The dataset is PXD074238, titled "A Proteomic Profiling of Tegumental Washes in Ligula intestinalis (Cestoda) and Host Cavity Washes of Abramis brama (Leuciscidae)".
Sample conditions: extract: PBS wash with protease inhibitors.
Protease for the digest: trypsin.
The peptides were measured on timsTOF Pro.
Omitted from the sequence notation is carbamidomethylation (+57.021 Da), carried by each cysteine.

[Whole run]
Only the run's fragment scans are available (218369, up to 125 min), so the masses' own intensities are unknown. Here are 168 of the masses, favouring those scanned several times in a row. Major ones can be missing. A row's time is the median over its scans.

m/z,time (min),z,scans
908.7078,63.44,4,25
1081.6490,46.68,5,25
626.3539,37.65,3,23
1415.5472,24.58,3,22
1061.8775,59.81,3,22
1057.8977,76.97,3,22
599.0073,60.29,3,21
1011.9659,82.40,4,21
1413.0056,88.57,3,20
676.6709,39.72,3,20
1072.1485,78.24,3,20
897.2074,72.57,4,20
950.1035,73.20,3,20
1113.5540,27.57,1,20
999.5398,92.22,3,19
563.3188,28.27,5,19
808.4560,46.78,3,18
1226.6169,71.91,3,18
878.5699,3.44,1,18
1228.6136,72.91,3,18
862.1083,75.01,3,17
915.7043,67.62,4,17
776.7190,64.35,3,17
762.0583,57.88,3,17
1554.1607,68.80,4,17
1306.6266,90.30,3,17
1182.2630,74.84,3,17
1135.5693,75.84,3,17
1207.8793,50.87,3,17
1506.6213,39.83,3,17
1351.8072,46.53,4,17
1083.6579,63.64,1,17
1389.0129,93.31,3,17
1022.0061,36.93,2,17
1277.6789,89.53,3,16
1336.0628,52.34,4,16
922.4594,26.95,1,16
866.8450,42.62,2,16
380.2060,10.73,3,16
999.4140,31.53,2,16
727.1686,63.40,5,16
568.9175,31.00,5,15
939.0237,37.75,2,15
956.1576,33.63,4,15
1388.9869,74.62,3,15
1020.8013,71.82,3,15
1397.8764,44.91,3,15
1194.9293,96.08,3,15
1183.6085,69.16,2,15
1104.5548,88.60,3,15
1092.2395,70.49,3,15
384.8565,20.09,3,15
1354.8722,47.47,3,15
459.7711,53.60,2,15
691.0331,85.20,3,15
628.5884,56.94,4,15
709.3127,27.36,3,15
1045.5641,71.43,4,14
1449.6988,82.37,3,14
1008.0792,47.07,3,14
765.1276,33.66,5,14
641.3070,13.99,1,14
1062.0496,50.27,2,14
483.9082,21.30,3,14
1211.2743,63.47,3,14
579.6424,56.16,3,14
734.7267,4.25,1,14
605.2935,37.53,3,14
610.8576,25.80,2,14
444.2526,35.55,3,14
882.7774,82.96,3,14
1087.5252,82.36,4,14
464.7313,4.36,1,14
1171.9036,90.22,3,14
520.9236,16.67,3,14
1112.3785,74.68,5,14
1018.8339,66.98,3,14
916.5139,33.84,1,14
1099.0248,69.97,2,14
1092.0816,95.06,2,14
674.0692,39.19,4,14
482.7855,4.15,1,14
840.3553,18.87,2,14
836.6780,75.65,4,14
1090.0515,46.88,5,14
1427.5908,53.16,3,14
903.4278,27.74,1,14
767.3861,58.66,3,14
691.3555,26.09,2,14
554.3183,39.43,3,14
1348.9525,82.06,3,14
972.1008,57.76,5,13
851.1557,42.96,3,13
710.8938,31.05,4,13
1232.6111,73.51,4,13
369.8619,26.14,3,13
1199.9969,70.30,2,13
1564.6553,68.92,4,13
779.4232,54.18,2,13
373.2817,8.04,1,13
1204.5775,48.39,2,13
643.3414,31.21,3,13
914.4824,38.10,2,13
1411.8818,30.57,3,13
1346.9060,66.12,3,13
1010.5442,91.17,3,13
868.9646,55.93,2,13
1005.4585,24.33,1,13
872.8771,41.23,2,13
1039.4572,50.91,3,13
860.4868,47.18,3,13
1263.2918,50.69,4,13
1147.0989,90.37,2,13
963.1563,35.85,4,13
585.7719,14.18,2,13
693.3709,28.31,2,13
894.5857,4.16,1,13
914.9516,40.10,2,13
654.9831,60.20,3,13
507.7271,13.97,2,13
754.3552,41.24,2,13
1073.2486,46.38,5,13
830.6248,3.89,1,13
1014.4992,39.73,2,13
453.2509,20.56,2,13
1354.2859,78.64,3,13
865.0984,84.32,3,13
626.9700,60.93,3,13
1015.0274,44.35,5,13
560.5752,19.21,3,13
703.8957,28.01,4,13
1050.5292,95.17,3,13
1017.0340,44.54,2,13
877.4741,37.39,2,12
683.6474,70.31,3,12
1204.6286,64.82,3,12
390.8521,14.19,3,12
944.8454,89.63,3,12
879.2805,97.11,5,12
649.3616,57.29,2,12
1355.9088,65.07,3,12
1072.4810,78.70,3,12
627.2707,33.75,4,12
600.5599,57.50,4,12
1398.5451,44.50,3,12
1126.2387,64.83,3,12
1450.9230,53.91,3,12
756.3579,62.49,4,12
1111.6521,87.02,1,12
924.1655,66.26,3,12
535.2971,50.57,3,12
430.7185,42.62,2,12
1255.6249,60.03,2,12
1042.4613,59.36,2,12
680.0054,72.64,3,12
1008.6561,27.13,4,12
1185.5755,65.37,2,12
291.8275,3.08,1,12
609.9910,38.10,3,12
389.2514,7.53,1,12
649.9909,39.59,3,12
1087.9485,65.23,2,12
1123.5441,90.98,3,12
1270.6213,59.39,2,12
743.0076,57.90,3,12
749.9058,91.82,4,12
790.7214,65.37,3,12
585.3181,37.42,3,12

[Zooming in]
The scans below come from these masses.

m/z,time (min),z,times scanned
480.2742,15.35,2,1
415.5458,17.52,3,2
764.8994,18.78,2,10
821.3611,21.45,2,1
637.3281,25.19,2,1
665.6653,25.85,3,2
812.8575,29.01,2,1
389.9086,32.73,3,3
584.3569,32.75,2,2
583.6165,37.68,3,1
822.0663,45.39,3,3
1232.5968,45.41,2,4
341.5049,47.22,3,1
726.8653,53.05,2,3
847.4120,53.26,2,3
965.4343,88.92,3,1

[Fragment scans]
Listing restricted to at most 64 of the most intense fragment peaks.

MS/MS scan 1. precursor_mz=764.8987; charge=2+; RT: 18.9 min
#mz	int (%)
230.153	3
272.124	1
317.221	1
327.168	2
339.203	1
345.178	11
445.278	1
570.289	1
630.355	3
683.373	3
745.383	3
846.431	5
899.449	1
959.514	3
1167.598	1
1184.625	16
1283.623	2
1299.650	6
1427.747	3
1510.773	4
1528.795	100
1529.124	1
Fragment annotation: y9 959.514 | b5 570.289 | b6 683.373 | b7 846.431 | b12 1283.623 | b8-H2O 899.449 | prec 1528.795
First choice: EPKSQLYAPGET(-h2o)VK, very low; else EPKSQLYAPGE(-h2o)TVK, very low
The doubt is over which residue is modified.

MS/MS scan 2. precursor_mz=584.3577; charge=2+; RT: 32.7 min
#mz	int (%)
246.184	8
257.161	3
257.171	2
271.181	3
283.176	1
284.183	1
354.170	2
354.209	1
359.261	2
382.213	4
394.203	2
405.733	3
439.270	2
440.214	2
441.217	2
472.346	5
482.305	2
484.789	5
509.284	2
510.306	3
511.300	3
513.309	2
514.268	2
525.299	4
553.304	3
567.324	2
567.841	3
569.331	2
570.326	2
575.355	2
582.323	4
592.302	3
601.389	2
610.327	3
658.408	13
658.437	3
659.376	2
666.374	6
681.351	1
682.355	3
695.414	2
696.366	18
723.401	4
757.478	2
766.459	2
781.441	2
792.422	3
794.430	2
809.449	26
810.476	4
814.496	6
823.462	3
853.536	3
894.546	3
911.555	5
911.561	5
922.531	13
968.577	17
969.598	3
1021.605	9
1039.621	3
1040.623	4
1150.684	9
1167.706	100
Fragment annotation: y2 246.184 | y3 359.261 | y4 472.346 | y5 601.389 | y6 658.408 | y7 757.478 | y8 814.496 | y9 911.555 | y10 968.577 | y10++ 484.789 | y11 1039.621 | b3 257.161 | b4 354.209 | b6 510.306 | b7 567.324 | b8 696.366 | b9 809.449 | b10 922.531 | b11 1021.605 | b11++ 511.300 | y9-NH3 894.546 | b5-NH3 394.203 | b9-NH3 792.422 | a6 482.305 | prec-H2O++ 575.355 | prec 1167.706 | int PGVGE 440.214
First choice: KAGPGVGELIVK, high

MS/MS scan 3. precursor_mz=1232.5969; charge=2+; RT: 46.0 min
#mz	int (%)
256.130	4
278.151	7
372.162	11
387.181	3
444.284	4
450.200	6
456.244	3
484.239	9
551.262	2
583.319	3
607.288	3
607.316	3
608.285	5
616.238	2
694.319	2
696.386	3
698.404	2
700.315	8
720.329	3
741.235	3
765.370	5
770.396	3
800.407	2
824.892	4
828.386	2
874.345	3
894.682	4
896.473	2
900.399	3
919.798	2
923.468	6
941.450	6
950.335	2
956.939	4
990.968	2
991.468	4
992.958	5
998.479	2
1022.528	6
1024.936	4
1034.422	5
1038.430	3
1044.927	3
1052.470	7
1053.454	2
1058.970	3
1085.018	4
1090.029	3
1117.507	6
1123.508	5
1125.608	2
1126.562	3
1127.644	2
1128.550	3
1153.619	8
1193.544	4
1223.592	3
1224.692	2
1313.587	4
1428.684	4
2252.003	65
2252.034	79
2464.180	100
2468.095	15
Fragment annotation: y2 278.151 | y6 607.288 | y7 694.319 | y8 765.370 | y11 1052.470 | y12 1123.508 | y19++ 941.450 | y23 2252.034 | b6 583.319 | b7 696.386 | b11 1153.619 | y23-H2O++ 1117.507 | b10-H2O 1022.528 | prec-H2O++ 1223.592 | prec 2464.180 | int P(ox)AA 256.130 | int P(ox)AADL 484.239
First choice: VIP(ox)AADLSEQISTAGTEASGTGNMK, very low

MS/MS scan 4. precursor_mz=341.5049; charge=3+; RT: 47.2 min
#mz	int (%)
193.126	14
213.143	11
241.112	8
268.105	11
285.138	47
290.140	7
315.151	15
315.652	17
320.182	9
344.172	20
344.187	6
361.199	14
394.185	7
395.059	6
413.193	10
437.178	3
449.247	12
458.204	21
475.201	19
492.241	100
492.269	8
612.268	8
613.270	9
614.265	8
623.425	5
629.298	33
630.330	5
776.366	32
Fragment annotation: y2 361.199 | y3 492.241 | y4 629.298 | y4++ 315.151 | y5 776.366 | y2-NH3 344.172 | y4-NH3 612.268
First choice: FVFHMWR, fairly high

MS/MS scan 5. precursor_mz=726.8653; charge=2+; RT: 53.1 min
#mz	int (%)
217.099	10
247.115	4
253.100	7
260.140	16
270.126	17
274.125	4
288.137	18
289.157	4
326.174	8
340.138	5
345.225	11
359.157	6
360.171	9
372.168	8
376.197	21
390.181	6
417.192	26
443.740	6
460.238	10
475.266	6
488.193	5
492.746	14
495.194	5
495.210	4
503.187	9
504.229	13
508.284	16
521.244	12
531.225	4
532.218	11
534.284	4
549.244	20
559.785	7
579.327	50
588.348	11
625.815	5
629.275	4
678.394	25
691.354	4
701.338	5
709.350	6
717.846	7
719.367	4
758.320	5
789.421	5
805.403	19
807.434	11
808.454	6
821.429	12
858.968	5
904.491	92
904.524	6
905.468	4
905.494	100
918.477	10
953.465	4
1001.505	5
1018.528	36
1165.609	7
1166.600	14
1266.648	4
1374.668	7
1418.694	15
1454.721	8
Fragment annotation: y3 345.225 | y4 508.284 | y5 579.327 | y7 807.434 | y8 904.491 | y9 1018.528 | y10 1165.609 | y11 1266.648 | b2 288.137 | b4 549.244 | y9-NH3 1001.505 | b2-H2O 270.126 | b3-H2O 417.192 | b4-H2O 531.225 | b4-NH3 532.218 | b5-NH3 629.275 | a2 260.140 | int PN(deam)L 326.174 | y8 isotope 905.494
First choice: WTFNPN(deam)LAYVAR, fairly high

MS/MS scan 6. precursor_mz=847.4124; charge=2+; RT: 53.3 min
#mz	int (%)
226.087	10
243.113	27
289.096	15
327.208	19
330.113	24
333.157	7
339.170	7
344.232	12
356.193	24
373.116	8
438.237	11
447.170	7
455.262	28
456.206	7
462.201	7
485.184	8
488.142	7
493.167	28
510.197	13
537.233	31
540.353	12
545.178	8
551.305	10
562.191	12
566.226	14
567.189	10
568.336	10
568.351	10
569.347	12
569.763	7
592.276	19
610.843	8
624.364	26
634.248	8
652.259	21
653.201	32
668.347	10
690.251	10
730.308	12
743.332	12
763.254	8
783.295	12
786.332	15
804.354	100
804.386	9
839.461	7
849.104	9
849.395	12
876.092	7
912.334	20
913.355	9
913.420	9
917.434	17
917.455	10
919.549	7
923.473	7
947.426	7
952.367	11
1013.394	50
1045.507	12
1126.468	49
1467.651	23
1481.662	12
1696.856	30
Fragment annotation: y5 537.233 | y6 652.259 | y7 783.295 | y8 912.334 | y9 1013.394 | y10 1126.468 | y13 1481.662 | b3 327.208 | b4 455.262 | b5 568.351 | y4-H2O 462.201 | y6-H2O 634.248 | b4-NH3 438.237 | a5 540.353 | int INQ 356.193
First choice: VINQILTEMDGMS(fo)SK, low; else VINQILTEMDGMSS(fo)K, low
The doubt is over which residue is modified.

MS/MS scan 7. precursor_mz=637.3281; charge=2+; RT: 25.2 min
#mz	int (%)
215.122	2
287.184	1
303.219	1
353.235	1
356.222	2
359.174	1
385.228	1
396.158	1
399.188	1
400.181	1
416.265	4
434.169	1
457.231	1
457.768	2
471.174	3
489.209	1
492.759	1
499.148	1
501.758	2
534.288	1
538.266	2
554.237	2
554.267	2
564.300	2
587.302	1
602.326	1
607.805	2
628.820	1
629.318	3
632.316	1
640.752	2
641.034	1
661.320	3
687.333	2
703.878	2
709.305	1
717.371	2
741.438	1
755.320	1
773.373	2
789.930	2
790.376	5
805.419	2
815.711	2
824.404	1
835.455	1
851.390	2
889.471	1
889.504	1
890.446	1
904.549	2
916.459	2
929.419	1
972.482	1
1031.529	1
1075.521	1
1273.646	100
Fragment annotation: y2 303.219 | y5 661.320 | y6 790.376 | y8 1075.521 | y8++ 538.266 | b3 385.228 | prec-NH3++ 628.820
First choice: VVWVEENDKR, fairly high

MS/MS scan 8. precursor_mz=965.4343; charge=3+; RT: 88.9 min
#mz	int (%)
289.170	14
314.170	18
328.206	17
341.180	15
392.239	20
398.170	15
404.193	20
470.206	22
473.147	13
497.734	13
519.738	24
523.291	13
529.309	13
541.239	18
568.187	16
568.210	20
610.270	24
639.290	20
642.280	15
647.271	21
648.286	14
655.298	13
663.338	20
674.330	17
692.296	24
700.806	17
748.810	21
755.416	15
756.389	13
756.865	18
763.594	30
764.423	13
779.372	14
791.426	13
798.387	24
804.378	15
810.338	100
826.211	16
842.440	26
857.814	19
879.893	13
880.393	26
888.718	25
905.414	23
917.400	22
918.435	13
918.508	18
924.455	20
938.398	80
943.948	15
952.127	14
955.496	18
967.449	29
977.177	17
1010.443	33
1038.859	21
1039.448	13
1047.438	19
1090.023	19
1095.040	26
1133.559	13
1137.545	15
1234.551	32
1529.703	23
Fragment annotation: y3 404.193 | y5 647.271 | y6 810.338 | y7 938.398 | b5 568.210 | b9 1010.443 | y10-NH3 1234.551 | b8-H2O 905.414 | int DVV 314.170
First choice: MDSAYLLESLAGNFMDVVQYNEDNR, fairly high

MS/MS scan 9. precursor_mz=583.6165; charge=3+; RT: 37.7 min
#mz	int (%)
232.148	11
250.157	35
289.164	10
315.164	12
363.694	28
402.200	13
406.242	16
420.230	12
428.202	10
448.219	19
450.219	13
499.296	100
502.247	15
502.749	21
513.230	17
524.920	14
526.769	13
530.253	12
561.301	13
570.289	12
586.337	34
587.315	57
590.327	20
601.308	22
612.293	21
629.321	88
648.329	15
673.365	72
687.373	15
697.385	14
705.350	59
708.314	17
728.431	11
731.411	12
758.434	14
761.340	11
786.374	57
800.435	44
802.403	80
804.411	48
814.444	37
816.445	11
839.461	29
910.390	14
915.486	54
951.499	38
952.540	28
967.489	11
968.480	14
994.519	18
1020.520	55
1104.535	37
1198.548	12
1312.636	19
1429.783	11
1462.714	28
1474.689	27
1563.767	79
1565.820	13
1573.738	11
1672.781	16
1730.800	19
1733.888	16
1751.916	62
Fragment annotation: y4 448.219 | y5 561.301 | y6 648.329 | y7 705.350 | y8 804.411 | y9 967.489 | y10 1104.535 | y13 1462.714 | y14 1563.767
First choice: GQTCVVHYVGSLTDGR, high

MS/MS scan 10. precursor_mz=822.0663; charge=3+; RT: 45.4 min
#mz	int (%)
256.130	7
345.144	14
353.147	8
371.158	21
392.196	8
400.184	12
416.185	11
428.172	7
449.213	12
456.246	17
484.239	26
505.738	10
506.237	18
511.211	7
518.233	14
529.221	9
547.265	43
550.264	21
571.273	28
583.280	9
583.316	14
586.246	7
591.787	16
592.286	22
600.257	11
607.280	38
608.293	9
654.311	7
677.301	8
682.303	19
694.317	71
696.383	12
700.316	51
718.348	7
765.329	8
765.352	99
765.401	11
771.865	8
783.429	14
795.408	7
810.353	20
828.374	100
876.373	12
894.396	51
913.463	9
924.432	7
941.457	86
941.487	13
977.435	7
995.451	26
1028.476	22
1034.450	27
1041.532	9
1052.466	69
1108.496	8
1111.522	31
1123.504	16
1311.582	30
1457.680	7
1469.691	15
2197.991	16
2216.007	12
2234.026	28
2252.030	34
Fragment annotation: y3 392.196 | y4 449.213 | y5 550.264 | y6 607.280 | y7 694.317 | y8 765.352 | y9 894.396 | y10 995.451 | y11 1052.466 | y12 1123.504 | y14 1311.582 | y19++ 941.457 | y23 2252.030 | b6 583.316 | b7 696.383 | b8 783.429 | y7-NH3 677.301 | y9-H2O 876.373 | y10-H2O 977.435 | y11-H2O 1034.450 | y23-H2O 2234.026 | b8-H2O 765.401 | int P(ox)AA 256.130 | int P(ox)AAD 371.158 | int P(ox)AADL 484.239 | int P(ox)AADLS 571.273
First choice: VIP(ox)AADLSEQISTAGTEASGTGNMK, medium

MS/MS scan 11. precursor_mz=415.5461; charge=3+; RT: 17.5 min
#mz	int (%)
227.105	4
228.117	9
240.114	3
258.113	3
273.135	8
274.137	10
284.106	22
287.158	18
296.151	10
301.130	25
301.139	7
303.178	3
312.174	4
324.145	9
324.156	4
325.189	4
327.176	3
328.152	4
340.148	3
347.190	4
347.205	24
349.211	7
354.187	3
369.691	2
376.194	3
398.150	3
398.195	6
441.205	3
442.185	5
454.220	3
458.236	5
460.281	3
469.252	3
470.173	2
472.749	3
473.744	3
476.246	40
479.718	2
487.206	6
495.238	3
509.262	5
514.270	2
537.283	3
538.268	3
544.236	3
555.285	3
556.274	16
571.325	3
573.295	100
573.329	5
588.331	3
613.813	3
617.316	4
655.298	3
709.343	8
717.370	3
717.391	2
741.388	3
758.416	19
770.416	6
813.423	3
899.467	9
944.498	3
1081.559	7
Fragment annotation: y3 347.205 | y4 476.246 | y5 573.295 | y5++ 287.158 | y7 758.416 | y8 944.498 | y8++ 472.749 | b2 301.130 | b3 487.206 | b4 544.236 | y4-H2O 458.236 | y5-H2O 555.285 | y5-NH3 556.274 | y7-NH3 741.388 | b5-NH3 655.298 | b5-NH3++ 328.152 | b6-H2O++ 376.194 | b7-NH3++ 441.205 | a2 273.135 | int PE 227.105 | int WGKP 469.252
First choice: FH(ox)WGKPETAR, medium

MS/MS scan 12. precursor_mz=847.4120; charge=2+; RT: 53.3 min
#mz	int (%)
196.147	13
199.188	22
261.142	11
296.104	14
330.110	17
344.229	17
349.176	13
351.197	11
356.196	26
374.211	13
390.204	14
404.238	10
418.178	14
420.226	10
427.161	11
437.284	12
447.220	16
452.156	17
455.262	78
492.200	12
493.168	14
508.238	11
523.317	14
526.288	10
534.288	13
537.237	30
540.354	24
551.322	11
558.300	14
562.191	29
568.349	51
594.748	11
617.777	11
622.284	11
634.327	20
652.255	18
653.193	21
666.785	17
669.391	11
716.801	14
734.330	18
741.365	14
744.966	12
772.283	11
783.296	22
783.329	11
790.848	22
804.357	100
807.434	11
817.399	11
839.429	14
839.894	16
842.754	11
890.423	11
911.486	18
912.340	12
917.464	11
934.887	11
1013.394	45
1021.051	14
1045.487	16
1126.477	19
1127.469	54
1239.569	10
Fragment annotation: y3 349.176 | y5 537.237 | y6 652.255 | y7 783.296 | y8 912.340 | y9 1013.394 | y10 1126.477 | y11 1239.569 | b4 455.262 | b5 568.349 | b5-NH3 551.322 | a5 540.354 | int INQ 356.196
First choice: VINQILTEMDGMS(fo)SK, low; else VINQILTEMDGMSS(fo)K, low
The doubt is over which residue is modified.

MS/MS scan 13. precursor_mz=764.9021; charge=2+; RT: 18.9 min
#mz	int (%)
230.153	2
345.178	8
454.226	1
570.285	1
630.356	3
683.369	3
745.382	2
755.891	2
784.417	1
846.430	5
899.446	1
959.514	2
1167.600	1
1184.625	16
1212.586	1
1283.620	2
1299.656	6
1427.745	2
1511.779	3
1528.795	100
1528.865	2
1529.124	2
Fragment annotation: nothing assigned
First choice: not identified

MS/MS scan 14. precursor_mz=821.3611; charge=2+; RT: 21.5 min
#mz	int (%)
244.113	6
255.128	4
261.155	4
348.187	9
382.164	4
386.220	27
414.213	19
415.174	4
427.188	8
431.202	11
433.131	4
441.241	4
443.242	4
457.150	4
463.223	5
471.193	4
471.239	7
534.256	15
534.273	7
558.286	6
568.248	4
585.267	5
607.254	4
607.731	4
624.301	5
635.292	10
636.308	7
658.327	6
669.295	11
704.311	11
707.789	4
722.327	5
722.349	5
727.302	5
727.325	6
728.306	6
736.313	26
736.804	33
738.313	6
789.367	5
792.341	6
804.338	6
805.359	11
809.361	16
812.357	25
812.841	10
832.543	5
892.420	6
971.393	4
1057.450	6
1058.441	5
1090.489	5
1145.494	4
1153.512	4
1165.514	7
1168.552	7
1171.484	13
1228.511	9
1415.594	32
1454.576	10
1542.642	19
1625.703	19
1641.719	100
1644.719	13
Fragment annotation: y2 261.155 | y3 348.187 | y5 534.256 | y6 635.292 | y7 722.327 | y8 809.361 | y14++ 728.306 | y15 1542.642 | y7-H2O 704.311 | y8-NH3 792.341 | prec-H2O++ 812.357 | prec-NH3++ 812.841 | prec 1641.719 | int GWGN 415.174
First choice: VSGWGNTMSSTADSNK, high

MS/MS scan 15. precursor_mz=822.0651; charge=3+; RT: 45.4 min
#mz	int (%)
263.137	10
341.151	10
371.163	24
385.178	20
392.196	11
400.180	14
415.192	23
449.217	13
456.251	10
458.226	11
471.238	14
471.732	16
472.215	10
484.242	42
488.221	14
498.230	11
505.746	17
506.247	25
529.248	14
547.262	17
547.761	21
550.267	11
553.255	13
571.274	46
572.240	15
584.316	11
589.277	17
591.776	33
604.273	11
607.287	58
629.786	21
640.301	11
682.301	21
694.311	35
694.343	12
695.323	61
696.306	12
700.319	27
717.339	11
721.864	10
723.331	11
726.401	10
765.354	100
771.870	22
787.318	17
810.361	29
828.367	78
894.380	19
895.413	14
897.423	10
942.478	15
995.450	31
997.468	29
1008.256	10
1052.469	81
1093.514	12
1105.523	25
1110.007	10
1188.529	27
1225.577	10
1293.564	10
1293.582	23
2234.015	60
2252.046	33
Fragment annotation: y3 392.196 | y4 449.217 | y5 550.267 | y6 607.287 | y7 694.311 | y8 765.354 | y10 995.450 | y10++ 498.230 | y11 1052.469 | y23 2252.046 | y6-H2O 589.277 | y12-H2O++ 553.255 | y13-NH3++ 604.273 | y14-H2O 1293.582 | y23-H2O 2234.015 | int LSEQ 458.226 | int P(ox)AADL 484.242 | int P(ox)AADLS 571.274
First choice: VIP(ox)AADLSEQISTAGTEASGTGNMK, very low

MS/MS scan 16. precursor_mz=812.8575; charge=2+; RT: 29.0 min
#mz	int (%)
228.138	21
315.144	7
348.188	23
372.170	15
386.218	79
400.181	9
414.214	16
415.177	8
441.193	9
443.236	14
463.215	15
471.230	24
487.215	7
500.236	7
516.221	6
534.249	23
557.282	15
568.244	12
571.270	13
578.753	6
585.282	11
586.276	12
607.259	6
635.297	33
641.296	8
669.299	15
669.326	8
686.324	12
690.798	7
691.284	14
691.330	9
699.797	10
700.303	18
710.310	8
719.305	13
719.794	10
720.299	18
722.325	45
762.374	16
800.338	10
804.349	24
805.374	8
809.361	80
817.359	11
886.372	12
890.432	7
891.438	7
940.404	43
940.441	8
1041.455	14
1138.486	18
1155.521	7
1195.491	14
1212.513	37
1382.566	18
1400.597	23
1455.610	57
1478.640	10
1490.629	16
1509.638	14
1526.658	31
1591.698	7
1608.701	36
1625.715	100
Fragment annotation: nothing assigned
First choice: unidentified

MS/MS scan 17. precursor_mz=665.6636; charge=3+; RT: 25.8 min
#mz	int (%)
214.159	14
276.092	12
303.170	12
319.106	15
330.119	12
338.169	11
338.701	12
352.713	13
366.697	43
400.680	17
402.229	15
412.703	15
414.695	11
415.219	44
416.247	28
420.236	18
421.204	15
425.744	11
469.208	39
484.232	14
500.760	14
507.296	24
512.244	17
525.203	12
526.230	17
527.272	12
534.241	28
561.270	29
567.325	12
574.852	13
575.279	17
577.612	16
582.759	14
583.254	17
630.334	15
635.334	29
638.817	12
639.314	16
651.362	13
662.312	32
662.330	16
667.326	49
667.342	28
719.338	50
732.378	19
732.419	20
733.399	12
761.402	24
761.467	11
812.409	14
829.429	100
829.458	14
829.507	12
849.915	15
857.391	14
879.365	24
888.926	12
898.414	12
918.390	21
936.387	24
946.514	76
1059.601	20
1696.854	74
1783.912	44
Fragment annotation: y5 635.334 | y6 732.378 | y6++ 366.697 | y7 829.429 | y7++ 415.219 | y15 1696.854 | y16 1783.912 | b10++ 534.241 | y7-NH3 812.409 | b11-NH3++ 575.279
First choice: NPSPYGVNHTVPPPEPHR, low

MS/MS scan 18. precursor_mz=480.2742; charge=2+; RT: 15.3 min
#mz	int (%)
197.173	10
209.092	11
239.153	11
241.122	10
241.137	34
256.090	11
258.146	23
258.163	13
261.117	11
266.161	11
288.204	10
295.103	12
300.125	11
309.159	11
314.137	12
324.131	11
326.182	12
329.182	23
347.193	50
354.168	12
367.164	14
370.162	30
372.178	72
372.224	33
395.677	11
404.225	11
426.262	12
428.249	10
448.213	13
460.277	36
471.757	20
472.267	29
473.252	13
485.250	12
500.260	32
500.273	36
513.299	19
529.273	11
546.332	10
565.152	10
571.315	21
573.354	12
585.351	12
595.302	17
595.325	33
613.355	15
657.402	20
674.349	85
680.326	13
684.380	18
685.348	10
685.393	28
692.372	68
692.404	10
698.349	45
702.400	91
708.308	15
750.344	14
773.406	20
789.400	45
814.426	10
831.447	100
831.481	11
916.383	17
Fragment annotation: y3 347.193 | y4 460.277 | y5 573.354 | y6 702.400 | y7 831.447 | b2 258.146 | b4 500.273 | b5 613.355 | b6 684.380 | y3-H2O 329.182 | y7-NH3 814.426 | b2-NH3 241.122 | b3-NH3 370.162 | prec-NH3++ 471.757 | int EEI-H2O 354.168 | int EEI 372.178
First choice: KEEIIAEK, high

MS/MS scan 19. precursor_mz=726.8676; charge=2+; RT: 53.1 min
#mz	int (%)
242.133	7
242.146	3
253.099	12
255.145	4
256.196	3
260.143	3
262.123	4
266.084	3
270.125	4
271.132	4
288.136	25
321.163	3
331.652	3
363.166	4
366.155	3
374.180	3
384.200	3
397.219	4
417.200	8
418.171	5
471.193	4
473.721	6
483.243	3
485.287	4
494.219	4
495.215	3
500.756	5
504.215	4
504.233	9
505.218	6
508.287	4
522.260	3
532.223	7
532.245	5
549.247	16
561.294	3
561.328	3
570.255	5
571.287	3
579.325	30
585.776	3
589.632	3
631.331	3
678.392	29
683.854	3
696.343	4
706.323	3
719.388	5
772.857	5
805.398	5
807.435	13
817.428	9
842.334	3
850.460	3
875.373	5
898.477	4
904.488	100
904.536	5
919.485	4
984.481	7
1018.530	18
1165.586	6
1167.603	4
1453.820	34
Same precursor as scan 5 and at about the same time. Shared peaks include that scan's b2, b4, y4, y5, y7, y8 and y9.
Fragment annotation: y4 508.287 | y5 579.325 | y7 807.435 | y8 904.488 | y9 1018.530 | b2 288.136 | b4 549.247 | b2-H2O 270.125 | b4-NH3 532.223 | a2 260.143 | int TFN 363.166
First choice: WTFNPN(deam)LAYVAR, fairly high

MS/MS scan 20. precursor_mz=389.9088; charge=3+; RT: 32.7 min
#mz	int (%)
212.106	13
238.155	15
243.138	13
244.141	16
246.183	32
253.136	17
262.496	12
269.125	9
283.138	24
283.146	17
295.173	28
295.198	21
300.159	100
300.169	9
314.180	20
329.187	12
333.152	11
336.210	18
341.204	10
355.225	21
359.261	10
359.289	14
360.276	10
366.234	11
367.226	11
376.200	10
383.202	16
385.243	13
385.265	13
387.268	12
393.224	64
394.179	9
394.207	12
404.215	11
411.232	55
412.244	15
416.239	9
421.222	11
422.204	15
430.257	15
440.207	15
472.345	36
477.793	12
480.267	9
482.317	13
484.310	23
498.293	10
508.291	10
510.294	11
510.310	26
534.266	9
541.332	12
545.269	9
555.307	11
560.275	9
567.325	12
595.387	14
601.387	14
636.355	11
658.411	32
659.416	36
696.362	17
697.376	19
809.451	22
Same neutral mass as scan 2, in a different charge state and at about the same time. Shared peaks include that scan's b7, b8, b9, y2, y3, y4, y5 and y6.
Fragment annotation: y2 246.183 | y3 359.261 | y4 472.345 | y5 601.387 | y6 658.411 | b5 411.232 | b6 510.310 | b7 567.325 | b8 696.362 | b9 809.451 | b5-H2O 393.224 | b5-NH3 394.207 | int AGPG 283.138
First choice: KAGPGVGELIVK, high

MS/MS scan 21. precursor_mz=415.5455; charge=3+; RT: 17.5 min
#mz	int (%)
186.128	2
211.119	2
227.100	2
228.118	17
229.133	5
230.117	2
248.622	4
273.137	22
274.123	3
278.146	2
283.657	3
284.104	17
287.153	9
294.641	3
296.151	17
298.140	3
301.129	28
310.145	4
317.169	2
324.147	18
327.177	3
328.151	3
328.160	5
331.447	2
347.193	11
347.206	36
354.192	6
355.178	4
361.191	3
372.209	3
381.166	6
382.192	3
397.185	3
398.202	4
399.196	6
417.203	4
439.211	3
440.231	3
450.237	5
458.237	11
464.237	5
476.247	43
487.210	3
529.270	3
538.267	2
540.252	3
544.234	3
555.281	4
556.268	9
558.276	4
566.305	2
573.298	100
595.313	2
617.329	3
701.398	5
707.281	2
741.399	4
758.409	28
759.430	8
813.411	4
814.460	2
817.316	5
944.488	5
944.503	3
Fragment annotation: y3 347.206 | y4 476.247 | y5 573.298 | y5++ 287.153 | y6 701.398 | y7 758.409 | y8 944.488 | b2 301.129 | b3 487.210 | b4 544.234 | y2-NH3 229.133 | y4-H2O 458.237 | y4-NH3++ 230.117 | y5-H2O 555.281 | y5-NH3 556.268 | y5-H2O++ 278.146 | y7-NH3 741.399 | y8-NH3++ 464.237 | b5-NH3++ 328.151 | a2 273.137
First choice: FH(ox)WGKPETAR, medium

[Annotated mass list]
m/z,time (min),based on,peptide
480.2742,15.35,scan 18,KEEIIAEK
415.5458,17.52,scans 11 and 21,FH(ox)WGKPETAR (uncertain)
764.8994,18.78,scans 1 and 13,EPKSQLYAPGET(-h2o)VK (only a guess)
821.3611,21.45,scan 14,VSGWGNTMSSTADSNK
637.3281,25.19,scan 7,VVWVEENDKR
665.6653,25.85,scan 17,NPSPYGVNHTVPPPEPHR (only a guess)
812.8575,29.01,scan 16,unknown
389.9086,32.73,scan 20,KAGPGVGELIVK
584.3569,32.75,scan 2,KAGPGVGELIVK
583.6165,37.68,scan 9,GQTCVVHYVGSLTDGR
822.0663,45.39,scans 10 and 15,VIP(ox)AADLSEQISTAGTEASGTGNMK (uncertain)
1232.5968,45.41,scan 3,VIP(ox)AADLSEQISTAGTEASGTGNMK (only a guess)
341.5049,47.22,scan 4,FVFHMWR
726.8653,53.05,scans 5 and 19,WTFNPN(deam)LAYVAR
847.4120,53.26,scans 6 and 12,VINQILTEMDGMS(fo)SK (site uncertain)
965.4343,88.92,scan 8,MDSAYLLESLAGNFMDVVQYNEDNR